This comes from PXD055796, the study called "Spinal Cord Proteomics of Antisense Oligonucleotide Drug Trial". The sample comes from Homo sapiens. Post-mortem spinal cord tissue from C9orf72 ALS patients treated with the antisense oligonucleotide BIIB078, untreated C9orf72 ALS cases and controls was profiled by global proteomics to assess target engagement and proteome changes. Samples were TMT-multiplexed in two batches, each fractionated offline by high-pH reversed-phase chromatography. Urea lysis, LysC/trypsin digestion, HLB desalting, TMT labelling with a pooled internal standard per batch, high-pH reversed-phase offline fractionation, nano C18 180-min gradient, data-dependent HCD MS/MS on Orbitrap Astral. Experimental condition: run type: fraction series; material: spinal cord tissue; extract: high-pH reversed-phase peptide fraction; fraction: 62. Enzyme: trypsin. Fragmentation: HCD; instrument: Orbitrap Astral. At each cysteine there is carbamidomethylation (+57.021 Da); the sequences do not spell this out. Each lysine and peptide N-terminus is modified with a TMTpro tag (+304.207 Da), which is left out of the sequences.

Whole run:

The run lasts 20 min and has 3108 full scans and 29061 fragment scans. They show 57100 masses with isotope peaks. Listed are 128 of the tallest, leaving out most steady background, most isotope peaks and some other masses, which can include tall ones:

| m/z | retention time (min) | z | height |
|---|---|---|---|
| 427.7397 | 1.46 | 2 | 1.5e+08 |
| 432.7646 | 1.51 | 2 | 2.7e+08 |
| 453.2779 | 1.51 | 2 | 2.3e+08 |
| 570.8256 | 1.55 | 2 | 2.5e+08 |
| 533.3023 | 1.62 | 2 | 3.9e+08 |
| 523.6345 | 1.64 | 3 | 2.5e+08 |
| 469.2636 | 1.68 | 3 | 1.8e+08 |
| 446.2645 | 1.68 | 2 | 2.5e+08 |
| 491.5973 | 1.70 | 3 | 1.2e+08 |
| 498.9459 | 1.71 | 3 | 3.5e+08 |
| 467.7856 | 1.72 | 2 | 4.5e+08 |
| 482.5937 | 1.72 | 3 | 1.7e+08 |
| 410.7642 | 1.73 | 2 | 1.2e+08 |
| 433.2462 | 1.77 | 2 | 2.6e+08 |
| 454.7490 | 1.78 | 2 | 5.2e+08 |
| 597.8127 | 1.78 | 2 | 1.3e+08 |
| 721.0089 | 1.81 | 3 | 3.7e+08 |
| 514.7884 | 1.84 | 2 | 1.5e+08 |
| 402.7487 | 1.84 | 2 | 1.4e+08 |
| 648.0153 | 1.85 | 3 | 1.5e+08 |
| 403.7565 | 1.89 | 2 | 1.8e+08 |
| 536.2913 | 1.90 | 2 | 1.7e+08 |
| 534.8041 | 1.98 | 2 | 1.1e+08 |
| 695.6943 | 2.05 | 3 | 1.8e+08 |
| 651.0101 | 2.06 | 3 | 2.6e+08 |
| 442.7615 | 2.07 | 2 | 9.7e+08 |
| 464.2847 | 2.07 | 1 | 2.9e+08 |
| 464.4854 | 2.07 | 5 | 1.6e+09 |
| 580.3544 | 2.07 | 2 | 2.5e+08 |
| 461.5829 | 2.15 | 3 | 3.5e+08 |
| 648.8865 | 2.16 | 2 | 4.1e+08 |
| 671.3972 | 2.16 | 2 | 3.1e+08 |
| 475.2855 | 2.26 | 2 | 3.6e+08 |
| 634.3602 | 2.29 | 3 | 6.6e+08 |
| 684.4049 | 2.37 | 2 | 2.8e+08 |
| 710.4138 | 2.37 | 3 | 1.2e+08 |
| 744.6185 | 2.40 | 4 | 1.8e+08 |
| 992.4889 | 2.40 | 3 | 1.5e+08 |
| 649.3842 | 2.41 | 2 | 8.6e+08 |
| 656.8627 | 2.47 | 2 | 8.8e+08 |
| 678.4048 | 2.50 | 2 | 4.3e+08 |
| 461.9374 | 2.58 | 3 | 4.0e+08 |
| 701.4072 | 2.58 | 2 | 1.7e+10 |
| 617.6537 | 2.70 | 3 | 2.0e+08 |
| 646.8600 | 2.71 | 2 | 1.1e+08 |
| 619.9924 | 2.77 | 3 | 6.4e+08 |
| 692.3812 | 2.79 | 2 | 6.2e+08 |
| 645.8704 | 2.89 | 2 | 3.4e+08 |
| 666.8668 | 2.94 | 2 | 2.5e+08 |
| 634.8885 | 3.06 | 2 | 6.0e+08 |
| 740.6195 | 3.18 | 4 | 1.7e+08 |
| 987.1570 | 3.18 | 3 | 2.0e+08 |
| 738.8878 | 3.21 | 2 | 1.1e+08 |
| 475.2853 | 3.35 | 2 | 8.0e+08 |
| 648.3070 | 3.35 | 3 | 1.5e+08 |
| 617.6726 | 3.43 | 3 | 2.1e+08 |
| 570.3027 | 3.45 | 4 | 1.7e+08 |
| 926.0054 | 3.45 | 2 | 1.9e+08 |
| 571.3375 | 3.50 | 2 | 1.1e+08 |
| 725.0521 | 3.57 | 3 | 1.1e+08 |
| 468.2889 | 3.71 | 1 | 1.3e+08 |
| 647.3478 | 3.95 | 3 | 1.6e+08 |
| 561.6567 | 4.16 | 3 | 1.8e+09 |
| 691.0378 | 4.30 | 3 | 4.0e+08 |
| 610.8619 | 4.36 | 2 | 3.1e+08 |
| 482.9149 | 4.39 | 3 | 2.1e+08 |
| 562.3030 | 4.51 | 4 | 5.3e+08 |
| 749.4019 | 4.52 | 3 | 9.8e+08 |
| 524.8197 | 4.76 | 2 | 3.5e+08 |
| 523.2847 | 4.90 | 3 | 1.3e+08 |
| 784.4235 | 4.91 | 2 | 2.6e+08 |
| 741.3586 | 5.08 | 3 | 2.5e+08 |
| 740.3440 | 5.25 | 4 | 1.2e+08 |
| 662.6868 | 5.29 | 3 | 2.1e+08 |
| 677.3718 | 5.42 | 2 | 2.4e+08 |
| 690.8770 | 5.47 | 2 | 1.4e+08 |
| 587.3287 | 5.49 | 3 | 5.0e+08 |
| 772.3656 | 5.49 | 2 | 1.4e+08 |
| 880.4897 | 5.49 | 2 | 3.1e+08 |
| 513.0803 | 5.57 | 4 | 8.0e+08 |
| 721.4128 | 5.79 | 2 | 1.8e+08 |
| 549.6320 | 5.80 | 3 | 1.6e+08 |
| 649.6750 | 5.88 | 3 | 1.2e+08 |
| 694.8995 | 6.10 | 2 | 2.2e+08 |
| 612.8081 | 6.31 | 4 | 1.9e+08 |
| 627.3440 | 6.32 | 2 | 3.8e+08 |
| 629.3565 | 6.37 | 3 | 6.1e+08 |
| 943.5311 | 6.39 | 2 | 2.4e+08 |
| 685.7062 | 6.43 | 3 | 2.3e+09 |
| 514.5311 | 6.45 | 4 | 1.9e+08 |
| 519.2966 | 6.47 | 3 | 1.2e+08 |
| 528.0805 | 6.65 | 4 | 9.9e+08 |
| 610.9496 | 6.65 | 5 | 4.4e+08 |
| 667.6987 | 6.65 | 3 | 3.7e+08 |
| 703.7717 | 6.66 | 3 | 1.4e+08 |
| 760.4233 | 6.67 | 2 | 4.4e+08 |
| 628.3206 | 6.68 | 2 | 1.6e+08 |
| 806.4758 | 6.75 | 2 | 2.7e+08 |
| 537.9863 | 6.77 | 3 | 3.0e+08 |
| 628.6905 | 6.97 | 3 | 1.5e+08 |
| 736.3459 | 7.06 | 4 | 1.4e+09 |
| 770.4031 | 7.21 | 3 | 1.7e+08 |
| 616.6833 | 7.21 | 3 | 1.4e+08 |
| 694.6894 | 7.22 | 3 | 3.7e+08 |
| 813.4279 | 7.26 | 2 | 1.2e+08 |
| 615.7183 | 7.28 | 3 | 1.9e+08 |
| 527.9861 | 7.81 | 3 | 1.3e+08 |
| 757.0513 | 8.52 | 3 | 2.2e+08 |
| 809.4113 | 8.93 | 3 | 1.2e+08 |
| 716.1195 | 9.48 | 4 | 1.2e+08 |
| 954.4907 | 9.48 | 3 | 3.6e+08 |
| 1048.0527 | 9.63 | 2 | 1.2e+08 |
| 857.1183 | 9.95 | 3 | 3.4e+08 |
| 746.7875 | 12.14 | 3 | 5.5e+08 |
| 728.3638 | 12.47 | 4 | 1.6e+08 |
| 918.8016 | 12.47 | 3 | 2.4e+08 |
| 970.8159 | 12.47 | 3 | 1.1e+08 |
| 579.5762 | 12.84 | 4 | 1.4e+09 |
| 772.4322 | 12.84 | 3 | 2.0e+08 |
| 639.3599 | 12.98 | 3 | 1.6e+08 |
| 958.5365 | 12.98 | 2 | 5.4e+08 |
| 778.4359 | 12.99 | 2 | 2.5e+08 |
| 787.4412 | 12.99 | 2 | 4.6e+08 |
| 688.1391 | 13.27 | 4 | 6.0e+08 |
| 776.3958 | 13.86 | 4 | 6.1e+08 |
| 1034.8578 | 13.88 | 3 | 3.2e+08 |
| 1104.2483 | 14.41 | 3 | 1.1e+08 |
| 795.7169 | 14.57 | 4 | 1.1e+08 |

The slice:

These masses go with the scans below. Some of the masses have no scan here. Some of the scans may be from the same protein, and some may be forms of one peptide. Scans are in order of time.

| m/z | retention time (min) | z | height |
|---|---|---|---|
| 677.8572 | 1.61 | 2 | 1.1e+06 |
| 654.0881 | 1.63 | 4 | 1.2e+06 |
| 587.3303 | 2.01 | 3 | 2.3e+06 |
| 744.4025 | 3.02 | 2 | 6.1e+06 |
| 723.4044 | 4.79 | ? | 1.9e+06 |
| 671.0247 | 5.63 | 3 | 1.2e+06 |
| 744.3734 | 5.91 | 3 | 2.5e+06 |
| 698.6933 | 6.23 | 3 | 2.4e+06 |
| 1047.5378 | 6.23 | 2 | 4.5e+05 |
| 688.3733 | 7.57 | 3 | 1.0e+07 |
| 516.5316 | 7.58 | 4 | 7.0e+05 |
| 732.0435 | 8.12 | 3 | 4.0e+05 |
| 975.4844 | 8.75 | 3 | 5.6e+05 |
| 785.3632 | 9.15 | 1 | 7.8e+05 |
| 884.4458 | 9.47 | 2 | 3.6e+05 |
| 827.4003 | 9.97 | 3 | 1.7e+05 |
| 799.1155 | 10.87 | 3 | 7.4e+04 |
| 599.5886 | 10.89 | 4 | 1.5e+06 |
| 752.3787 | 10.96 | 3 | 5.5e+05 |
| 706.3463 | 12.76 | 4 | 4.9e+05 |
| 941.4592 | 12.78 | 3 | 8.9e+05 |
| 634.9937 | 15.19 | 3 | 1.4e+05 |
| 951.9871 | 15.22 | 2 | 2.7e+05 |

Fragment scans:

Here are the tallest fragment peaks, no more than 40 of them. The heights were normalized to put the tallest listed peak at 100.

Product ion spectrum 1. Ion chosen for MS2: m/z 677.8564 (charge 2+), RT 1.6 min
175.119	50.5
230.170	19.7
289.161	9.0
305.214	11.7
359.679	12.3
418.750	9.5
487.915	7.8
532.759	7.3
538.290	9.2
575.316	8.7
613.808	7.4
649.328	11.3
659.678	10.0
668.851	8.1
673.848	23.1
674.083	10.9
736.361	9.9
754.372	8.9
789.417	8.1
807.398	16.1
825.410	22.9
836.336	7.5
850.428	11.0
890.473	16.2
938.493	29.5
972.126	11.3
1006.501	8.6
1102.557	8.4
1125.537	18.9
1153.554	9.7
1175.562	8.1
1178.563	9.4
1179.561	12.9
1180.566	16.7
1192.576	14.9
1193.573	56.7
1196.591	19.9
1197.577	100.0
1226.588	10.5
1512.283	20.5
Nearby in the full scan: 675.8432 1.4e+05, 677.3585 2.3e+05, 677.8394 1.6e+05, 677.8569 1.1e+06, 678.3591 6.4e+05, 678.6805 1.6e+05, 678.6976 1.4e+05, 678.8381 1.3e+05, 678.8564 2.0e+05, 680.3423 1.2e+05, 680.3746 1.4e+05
Peak identities: 175.119 (y1+ +R), 289.161 (y2+ +N), 789.417 (y7+), 890.473 (y8+ +T), 754.372 (b4+), 825.410 (b5+ +A), 938.493 (b6+ +I), 649.328 (b3-H2O+), 736.361 (b4-H2O+), 807.398 (b5-H2O+), 668.851 (parent-H2O++), 305.214 (whole tag)
Possible peptides:
1. CTTSAIQNR	near certain, 99%

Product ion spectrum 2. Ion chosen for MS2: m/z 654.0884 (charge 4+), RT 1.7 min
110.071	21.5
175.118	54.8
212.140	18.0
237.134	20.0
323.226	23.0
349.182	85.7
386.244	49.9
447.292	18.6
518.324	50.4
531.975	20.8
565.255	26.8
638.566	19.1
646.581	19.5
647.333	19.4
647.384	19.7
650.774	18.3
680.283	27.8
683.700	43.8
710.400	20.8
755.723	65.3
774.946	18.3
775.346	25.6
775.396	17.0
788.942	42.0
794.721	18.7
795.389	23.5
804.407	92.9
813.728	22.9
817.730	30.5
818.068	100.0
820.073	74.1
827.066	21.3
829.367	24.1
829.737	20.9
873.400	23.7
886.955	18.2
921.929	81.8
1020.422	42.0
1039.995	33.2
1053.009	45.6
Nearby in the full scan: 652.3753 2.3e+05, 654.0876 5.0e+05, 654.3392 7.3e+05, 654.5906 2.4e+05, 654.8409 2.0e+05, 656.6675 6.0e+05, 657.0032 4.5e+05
Peak identities: 175.118 (y1+ +R), 349.182 (y3+ +SS), 565.255 (y5+ +TD), 680.283 (y6+ +D), 1020.422 (y9+ +PQD), 775.346 (y15++), 873.400 (y17++ +PV), 921.929 (y18++ +P), 447.292 (b2+ +AA), 518.324 (b3+ +A), 386.244 (b5++ +PR), 647.384 (b11++), 531.975 (b14+++ +SGR), 683.700 (b18+++), 755.723 (b20+++ +TD), 1039.995 (y20-NH3++), 710.400 (b13-H2O++), 788.942 (b14-NH3++)
Possible peptides:
1. AAAPRPPVSAASGRPQDDTDSSR	near certain, 99%

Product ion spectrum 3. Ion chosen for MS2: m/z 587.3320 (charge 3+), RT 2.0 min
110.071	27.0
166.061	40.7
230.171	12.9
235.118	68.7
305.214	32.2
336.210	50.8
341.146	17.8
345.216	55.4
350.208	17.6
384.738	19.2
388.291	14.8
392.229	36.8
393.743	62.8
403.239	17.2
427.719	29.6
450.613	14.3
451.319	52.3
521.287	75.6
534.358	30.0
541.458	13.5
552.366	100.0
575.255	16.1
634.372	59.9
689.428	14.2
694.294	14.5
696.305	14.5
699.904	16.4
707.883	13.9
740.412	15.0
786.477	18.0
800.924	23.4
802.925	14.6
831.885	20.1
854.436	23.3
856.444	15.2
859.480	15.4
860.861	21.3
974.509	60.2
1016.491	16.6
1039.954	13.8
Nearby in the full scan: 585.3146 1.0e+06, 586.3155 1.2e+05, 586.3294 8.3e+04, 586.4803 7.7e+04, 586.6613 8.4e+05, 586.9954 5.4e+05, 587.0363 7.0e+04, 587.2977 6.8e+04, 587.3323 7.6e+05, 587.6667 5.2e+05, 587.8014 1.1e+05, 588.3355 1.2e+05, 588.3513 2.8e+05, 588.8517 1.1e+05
Peak identities: 451.319 (y1+ +K), 552.366 (y2+ +T), 689.428 (y3+ +H), 345.216 (y3++), 786.477 (y4+ +P), 393.743 (y4++), 521.287 (b2+ +SE), 634.372 (b3+ +L), 859.480 (b5+ +PQ), 974.509 (b6+ +D), 534.358 (y2-H2O+), 336.210 (y3-H2O++), 384.738 (y4-H2O++), 235.118 (internal-PH), 341.146 (internal-PQD), 575.255 (internal-PQDPH), 110.071 (imm H), 305.214 (whole tag)
Possible peptides:
1. SELPQDPHTK	near certain, 99%

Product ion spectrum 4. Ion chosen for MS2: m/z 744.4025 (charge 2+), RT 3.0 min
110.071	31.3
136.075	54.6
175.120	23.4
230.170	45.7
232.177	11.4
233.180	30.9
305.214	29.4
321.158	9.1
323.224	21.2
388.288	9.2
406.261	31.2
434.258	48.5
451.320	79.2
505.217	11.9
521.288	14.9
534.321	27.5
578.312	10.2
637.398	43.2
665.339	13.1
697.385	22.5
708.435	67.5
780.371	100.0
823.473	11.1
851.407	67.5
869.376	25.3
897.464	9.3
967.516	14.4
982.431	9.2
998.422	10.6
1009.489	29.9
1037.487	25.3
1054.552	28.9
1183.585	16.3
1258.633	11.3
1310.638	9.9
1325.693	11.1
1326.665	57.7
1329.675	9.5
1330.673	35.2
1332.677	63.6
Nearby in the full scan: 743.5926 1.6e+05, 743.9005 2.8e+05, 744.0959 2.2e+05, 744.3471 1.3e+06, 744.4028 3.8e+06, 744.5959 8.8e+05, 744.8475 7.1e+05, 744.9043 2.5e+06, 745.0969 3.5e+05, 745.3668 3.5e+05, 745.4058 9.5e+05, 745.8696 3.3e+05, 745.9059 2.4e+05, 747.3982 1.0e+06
Peak identities: 451.320 (y1+ +K), 637.398 (y2+ +W), 708.435 (y3+ +A), 823.473 (y4+ +D), 967.516 (y6+ +GS), 1054.552 (y7+ +S), 434.258 (b1+ +E), 521.288 (b2+ +S), 578.312 (b3+ +G), 665.339 (b4+ +S), 780.371 (b5+ +D), 851.407 (b6+ +A), 1037.487 (b7+ +W), 406.261 (a1+), 1009.489 (a7+), 305.214 (whole tag)
Possible peptides:
1. ESGSDAWK	near certain, 99%

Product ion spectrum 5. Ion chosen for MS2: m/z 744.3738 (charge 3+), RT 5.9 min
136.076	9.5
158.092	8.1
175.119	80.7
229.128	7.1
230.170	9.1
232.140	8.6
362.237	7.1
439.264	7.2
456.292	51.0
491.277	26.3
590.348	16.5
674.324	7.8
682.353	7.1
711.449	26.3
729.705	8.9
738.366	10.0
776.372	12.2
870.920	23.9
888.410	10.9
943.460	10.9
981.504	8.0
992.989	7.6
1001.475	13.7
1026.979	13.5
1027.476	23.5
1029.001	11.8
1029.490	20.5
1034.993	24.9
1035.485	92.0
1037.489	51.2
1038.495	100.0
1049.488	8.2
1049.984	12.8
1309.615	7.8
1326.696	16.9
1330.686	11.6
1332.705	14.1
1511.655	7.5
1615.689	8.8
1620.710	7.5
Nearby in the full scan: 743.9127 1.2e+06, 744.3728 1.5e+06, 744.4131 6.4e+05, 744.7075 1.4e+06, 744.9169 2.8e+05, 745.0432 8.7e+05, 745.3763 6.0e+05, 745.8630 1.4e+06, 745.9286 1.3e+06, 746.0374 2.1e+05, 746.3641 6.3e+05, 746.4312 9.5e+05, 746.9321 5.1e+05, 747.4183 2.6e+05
Peak identities: 175.119 (y1+ +R), 456.292 (y4+ +PIA), 870.920 (y15++), 362.237 (b1+ +G), 491.277 (b2+ +E), 590.348 (b3+ +V), 158.092 (y1-NH3+), 229.128 (y2-NH3+), 439.264 (y4-NH3+), 1511.655 (y13-NH3+), 738.366 (parent-H2O+++), 136.076 (imm Y)
Possible peptides:
1. GEVITTYCPANNEPIAR, carrying a sodium ion in place of a proton (+21.982 Da) at an undetermined site	toss-up, 40%

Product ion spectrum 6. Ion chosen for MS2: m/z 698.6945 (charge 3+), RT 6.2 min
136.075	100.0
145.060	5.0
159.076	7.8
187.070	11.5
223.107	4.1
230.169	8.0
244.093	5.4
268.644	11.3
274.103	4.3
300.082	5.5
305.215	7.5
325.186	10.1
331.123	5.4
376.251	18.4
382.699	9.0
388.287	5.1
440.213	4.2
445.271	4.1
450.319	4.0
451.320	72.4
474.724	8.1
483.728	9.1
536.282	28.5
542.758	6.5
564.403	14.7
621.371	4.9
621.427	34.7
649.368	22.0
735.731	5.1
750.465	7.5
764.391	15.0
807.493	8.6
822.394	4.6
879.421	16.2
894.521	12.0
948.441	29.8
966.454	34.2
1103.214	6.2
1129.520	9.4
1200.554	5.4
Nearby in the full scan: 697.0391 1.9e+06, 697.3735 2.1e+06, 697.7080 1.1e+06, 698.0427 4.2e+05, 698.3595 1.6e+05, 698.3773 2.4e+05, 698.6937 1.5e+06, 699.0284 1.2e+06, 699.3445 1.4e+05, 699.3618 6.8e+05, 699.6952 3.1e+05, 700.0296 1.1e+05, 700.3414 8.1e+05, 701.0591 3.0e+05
Peak identities: 451.320 (y1+ +K), 564.403 (y2+ +L), 621.427 (y3+ +G), 750.465 (y4+ +E), 807.493 (y5+ +G), 894.521 (y6+ +S), 376.251 (b1+ +A), 536.282 (b2+ +C), 649.368 (b3+ +L), 764.391 (b4+ +D), 879.421 (b5+ +D), 966.454 (b6+ +S), 1129.520 (b7+ +Y), 1200.554 (b8+ +A), 948.441 (b6-H2O+), 621.371 (a3+), 145.060 (internal-SG), 159.076 (internal-AS), 187.070 (internal-GE), 244.093 (internal-GEG), 274.103 (internal-SGE), 331.123 (internal-SGEG), 136.075 (imm Y), 305.215 (whole tag)
Possible peptides:
1. ACLDDSYASGEGLK	near certain, 99%

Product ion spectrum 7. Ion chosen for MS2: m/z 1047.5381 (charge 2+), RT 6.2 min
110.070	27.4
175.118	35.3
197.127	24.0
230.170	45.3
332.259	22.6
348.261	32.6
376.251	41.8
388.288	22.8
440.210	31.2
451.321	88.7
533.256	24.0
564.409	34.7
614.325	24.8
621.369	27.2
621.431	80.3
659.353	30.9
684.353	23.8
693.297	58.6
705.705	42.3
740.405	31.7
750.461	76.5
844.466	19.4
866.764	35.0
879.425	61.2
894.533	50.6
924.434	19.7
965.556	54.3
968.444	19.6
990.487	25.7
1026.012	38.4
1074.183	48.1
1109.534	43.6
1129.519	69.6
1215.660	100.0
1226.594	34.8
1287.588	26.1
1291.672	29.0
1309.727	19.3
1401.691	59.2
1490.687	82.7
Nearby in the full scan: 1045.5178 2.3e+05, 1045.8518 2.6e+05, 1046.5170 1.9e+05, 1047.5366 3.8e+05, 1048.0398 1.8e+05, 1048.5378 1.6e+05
The same neutral mass as scan 6, in a different charge state and at about the same time. The peaks in common include that scan's b1+, b5+, b7+, y1+, y2+, y3+, y4+ and y6+.
Peak identities: 451.321 (y1+ +K), 564.409 (y2+ +L), 621.431 (y3+ +G), 750.461 (y4+ +E), 894.533 (y6+ +SG), 965.556 (y7+ +A), 1215.660 (y9+ +SY), 376.251 (b1+ +A), 879.425 (b5+), 1129.519 (b7+ +SY), 1287.588 (b9+ +AS), 348.261 (a1+), 621.369 (a3+)
Possible peptides:
1. ACLDDSYASGEGLK	near certain, 99%

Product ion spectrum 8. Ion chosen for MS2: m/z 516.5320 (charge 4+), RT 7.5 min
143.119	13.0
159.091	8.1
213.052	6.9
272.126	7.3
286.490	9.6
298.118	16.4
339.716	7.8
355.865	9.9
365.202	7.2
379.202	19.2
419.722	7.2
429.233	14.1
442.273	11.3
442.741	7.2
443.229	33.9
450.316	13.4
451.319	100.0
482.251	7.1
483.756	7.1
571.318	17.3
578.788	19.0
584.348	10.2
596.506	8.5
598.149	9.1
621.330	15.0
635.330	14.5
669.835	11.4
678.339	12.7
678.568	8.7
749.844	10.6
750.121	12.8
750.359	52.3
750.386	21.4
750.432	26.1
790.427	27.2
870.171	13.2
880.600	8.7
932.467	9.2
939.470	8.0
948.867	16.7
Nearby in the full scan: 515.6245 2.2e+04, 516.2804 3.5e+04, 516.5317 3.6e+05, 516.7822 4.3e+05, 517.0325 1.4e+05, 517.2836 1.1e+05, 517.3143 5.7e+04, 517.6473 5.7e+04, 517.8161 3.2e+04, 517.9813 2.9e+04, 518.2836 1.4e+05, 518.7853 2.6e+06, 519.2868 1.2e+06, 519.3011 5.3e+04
Peak identities: 451.319 (y1+ +K), 442.273 (b1+ +H), 571.318 (b2+ +E), 379.202 (b3++ +W), 443.229 (b4++ +Q), 578.788 (b7++ +VN(deam)G), 635.330 (b8++ +L), 750.359 (b10++ +DD), 483.756 (b5-H2O++), 159.091 (imm W)
Possible peptides:
1. HEWQVN(deam)GLDDIK	very likely, 95%

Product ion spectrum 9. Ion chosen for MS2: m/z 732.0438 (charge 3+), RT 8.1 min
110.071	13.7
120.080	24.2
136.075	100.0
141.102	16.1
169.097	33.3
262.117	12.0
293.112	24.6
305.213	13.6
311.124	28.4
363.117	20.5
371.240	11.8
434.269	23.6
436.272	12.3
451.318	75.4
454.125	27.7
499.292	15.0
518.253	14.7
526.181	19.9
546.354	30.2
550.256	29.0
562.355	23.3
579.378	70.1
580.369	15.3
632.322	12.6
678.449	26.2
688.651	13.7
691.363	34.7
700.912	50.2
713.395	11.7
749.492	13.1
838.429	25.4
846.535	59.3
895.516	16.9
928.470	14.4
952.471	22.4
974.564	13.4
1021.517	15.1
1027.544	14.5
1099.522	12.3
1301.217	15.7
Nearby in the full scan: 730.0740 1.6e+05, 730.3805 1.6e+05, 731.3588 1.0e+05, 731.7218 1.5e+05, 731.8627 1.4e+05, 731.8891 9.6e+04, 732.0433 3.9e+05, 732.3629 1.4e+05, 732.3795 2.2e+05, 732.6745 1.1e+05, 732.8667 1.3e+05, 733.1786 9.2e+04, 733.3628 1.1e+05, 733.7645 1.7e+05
Peak identities: 451.318 (y1+ +K), 580.369 (y2+ +E), 895.516 (y5+ +SDL), 691.363 (b3+ +EEQ), 838.429 (b4+ +F), 952.471 (b5+ +N), 1099.522 (b6+ +M(ox)), 562.355 (y2-H2O+), 120.080 (imm F)
Possible peptides:
1. EEQFNM(ox)LSSDLEK	very likely, 90%

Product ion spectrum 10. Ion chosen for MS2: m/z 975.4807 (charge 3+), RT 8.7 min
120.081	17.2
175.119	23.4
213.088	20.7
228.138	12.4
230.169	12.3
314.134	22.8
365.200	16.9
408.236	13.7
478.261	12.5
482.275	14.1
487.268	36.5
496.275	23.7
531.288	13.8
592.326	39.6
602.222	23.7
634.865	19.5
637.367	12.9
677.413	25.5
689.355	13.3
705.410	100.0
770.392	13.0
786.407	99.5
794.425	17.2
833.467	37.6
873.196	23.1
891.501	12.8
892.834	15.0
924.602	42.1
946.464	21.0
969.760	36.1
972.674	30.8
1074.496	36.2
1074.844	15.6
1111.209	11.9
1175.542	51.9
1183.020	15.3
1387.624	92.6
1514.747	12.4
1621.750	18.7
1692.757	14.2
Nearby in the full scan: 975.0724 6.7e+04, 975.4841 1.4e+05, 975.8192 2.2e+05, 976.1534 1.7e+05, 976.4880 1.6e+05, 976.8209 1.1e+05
Peak identities: 175.119 (y1+ +R), 531.288 (y4+ +LNE), 689.355 (y6+ +AS), 786.407 (y7+ +P), 1074.496 (y9+ +CQ), 1175.542 (y10+ +T), 1387.624 (y12+ +PD), 1692.757 (y15+ +ASF), 592.326 (b3+ +ETG), 705.410 (b4+ +L), 833.467 (b5+ +Q), 677.413 (a4+), 213.088 (internal-PD), 314.134 (internal-PDT), 602.222 (internal-PDTCQ), 120.081 (imm F)
Possible peptides:
1. ETGLQGTQLASFPDTCQPASLNER	near certain, 99%

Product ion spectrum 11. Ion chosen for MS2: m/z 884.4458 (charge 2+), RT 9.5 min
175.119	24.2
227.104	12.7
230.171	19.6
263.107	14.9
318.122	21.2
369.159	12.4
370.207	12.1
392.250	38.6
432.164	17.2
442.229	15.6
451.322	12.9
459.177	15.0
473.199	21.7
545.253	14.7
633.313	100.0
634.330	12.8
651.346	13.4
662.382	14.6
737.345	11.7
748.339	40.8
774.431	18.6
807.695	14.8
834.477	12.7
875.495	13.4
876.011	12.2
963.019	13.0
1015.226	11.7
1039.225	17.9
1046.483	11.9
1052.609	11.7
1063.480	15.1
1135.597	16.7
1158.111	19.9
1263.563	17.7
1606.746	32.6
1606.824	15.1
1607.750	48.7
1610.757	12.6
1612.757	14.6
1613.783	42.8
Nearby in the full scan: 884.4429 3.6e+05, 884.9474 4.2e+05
Peak identities: 175.119 (y1+ +R), 633.313 (y5+), 748.339 (y6+ +D), 1063.480 (y9+ +SID), 1263.563 (y11+ +AE), 392.250 (b1+ +S), 1135.597 (b8+), 318.122 (y2-NH3+), 432.164 (y3-NH3+), 545.253 (y4-NH3+), 774.431 (b5-H2O+)
Possible peptides:
1. SLAESIDDALNCR	near certain, 99%

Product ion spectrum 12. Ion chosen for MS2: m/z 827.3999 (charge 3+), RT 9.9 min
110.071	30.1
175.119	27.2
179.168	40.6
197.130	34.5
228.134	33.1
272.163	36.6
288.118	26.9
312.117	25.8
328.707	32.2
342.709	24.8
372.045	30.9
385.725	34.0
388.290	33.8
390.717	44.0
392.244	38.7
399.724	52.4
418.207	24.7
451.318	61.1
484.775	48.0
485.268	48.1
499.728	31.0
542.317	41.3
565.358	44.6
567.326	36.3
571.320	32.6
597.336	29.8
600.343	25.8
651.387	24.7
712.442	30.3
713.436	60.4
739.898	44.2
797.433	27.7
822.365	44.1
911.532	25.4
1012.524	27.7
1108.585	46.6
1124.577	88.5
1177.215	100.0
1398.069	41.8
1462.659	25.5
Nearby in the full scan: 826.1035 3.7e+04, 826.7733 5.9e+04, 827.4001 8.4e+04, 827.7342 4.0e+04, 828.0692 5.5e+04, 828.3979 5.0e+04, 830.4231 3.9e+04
Peak identities: 175.119 (y1+ +R), 600.343 (y6+), 713.436 (y7+ +I), 571.320 (b2+ +EH), 342.709 (b3++ +I), 399.724 (b4++ +N), 911.532 (b5+ +L), 484.775 (b6++ +G), 228.134 (y4-NH3++), 390.717 (b4-H2O++), 110.071 (imm H)
Possible peptides:
1. EHINLGCDM(ox)DFDIAGPSIR	very likely, 90%

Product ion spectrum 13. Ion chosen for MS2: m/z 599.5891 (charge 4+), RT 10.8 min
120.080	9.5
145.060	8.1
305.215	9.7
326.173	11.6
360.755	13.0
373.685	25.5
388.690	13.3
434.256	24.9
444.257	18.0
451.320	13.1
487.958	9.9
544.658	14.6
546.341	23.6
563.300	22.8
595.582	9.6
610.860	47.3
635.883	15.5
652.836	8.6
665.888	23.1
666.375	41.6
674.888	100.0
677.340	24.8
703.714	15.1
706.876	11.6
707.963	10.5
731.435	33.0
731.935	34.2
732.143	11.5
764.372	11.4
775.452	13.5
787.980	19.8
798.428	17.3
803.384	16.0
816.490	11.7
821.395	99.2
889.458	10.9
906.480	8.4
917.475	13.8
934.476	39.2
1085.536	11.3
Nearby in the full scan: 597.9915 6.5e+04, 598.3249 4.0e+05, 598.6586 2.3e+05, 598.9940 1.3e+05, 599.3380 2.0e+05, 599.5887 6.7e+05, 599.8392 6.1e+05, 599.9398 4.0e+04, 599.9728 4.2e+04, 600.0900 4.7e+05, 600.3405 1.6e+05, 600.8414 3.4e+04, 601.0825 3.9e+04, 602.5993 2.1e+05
Peak identities: 451.320 (y1+ +K), 360.755 (y3++ +LR), 546.341 (y6++ +LEE), 610.860 (y7++ +E), 674.888 (y8++ +Q), 731.435 (y9++ +L), 487.958 (y9+++), 787.980 (y10++ +L), 816.490 (y11++ +G), 544.658 (y11+++), 434.256 (b1+ +E), 563.300 (b2+ +E), 677.340 (b3+ +N), 764.372 (b4+ +S), 821.395 (b5+ +G), 934.476 (b6+ +L), 665.888 (y8-H2O++), 666.375 (y8-NH3++), 803.384 (b5-H2O+), 906.480 (a6+), 145.060 (internal-SG), 305.215 (whole tag), 731.935 (y9++ iso1)
Possible peptides:
1. EENSGLLQELEELRK	near certain, 99%

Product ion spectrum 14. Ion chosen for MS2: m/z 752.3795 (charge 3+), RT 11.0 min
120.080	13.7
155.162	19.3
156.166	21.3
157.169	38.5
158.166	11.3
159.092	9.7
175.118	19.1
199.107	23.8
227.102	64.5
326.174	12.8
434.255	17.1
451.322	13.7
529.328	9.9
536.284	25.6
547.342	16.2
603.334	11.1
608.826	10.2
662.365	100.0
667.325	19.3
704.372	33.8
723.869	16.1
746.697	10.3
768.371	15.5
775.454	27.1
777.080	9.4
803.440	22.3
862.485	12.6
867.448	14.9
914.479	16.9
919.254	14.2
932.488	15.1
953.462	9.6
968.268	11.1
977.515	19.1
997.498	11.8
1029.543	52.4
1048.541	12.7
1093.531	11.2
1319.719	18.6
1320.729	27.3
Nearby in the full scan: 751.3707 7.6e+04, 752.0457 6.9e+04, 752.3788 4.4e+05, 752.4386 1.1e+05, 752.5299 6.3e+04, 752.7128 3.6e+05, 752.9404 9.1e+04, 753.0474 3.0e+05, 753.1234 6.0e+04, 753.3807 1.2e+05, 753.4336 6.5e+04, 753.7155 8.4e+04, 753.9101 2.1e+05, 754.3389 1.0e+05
Peak identities: 175.118 (y1+ +R), 536.284 (y4+ +TM(ox)L), 667.325 (y5+ +M), 768.371 (y6+ +T), 867.448 (y7+ +V), 1093.531 (y9+ +PE), 434.255 (b1+ +E), 547.342 (b2+ +L), 662.365 (b3+ +D), 775.454 (b4+ +L), 862.485 (b5+ +S), 977.515 (b6+ +D), 1048.541 (b7+ +A), 704.372 (y6-CH4SO+), 803.440 (y7-CH4SO+), 932.488 (y8-CH4SO+), 529.328 (b2-H2O+), 746.697 (parent-NH3+++)
Possible peptides:
1. ELDLSDANPEVTMTM(ox)LR	very likely, 95%

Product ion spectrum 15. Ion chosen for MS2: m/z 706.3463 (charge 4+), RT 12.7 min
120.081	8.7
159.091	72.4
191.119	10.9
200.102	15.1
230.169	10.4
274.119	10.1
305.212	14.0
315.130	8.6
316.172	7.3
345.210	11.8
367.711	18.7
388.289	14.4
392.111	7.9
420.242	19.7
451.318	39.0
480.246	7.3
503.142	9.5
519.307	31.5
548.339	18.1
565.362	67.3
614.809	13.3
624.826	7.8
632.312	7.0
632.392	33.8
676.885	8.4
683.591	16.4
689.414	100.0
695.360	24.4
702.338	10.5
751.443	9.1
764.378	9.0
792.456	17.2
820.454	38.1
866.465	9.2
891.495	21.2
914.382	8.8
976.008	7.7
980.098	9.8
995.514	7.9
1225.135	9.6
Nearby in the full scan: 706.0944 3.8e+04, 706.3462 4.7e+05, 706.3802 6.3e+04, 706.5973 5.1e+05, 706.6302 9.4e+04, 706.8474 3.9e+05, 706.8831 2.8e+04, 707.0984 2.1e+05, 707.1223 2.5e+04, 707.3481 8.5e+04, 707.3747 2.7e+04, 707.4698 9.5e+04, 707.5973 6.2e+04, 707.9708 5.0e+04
Peak identities: 451.318 (y1+ +K), 565.362 (y2+ +N), 751.443 (y3+ +W), 866.465 (y4+ +D), 995.514 (y5+ +E), 420.242 (b1+ +D), 519.307 (b2+ +V), 632.392 (b3+ +L), 689.414 (b4+ +G), 820.454 (b5+ +M), 891.495 (b6+ +A), 548.339 (y2-NH3+), 367.711 (y3-NH3++), 792.456 (a5+), 200.102 (internal-AQ), 315.130 (internal-AQD), 392.111 (internal-DEM(ox)), 120.081 (imm F), 159.091 (imm W), 305.212 (whole tag)
Possible peptides:
1. DVLGMAQDEM(ox)AQAFEDWNK	near certain, 99%

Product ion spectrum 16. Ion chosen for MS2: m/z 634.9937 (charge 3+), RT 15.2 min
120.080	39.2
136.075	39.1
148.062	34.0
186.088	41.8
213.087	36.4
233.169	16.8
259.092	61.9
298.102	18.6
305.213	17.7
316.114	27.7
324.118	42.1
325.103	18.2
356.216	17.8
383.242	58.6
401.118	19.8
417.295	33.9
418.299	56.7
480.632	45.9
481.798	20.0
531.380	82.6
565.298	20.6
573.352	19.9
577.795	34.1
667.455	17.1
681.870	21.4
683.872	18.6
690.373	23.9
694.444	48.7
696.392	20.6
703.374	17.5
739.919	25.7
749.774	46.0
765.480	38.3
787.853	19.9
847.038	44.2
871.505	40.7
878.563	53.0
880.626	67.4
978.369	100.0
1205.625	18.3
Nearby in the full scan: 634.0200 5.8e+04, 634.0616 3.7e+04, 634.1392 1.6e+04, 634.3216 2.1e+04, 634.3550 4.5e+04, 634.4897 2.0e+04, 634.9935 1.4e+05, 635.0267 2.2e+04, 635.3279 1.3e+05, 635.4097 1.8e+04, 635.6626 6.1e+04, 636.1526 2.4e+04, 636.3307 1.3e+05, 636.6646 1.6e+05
Peak identities: 148.062 (y1+ +E), 418.299 (b1+ +L), 531.380 (b2+ +L), 694.444 (b3+ +Y), 765.480 (b4+ +A), 878.563 (b5+ +I), 259.092 (y2-NH3+), 316.114 (y3-NH3+), 120.080 (imm F), 136.075 (imm Y), 305.213 (whole tag)
Possible peptides:
1. LLYAIEETEGFGQE	very likely, 90%

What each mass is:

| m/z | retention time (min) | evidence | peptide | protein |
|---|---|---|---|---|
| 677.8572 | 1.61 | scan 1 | CTTSAIQNR | ACLY |
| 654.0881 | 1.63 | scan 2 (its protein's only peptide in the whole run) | AAAPRPPVSAASGRPQDDTDSSR | WIPF2 (rests on one peptide) |
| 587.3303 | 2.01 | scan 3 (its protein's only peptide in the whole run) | SELPQDPHTK | PPP2R5C (rests on one peptide) |
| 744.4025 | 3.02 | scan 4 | ESGSDAWK | ALDH7A1 |
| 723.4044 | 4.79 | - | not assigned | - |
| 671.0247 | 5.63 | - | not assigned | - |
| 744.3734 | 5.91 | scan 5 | GEVITTYCPANNEPIAR + a sodium ion in place of a proton (+21.982 Da) (site open) (only a guess) | ALDH7A1, if the peptide is right |
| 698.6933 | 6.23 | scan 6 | ACLDDSYASGEGLK | IQSEC1 |
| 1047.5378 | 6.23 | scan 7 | ACLDDSYASGEGLK | IQSEC1 |
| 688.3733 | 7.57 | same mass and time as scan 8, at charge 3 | HEWQVN(deam)GLDDIK | CFL2 |
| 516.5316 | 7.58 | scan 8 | HEWQVN(deam)GLDDIK | CFL2 |
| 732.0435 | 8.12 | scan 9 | EEQFNM(ox)LSSDLEK | CLIP1 (or a close relative) |
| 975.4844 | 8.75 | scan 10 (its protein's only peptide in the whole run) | ETGLQGTQLASFPDTCQPASLNER | PRUNE2 (rests on one peptide) |
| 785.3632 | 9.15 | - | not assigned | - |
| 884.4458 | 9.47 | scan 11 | SLAESIDDALNCR | IQSEC1 |
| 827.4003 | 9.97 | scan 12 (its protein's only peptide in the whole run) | EHINLGCDM(ox)DFDIAGPSIR | VDAC1 (rests on one peptide) |
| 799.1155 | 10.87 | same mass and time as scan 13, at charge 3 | EENSGLLQELEELRK | CLIP1 (or a close relative) |
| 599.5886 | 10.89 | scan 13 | EENSGLLQELEELRK | CLIP1 (or a close relative) |
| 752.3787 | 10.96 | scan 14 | ELDLSDANPEVTMTM(ox)LR | ANKFY1 |
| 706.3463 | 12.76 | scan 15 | DVLGMAQDEM(ox)AQAFEDWNK | PGD |
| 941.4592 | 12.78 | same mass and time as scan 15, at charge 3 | DVLGMAQDEM(ox)AQAFEDWNK | PGD |
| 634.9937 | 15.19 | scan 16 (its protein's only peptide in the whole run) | LLYAIEETEGFGQE | WWP2 (rests on one peptide) |
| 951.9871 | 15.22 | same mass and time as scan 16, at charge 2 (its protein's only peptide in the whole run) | LLYAIEETEGFGQE | WWP2 (rests on one peptide) |

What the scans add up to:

- Scans 6, 7 and 11: 2 peptides of IQ motif and SEC7 domain-containing protein 1 (IQSEC1, Q6DN90). These scans cover residues 249-261 and 905-918 of its 963 residues.
- Scans 9 and 13: 2 peptides of Isoform 3 of CAP-Gly domain-containing linker protein 1 (CLIP1, P30622-2). These scans cover residues 839-851 and 1017-1031 of its 1392 residues. Each could also come from a close relative.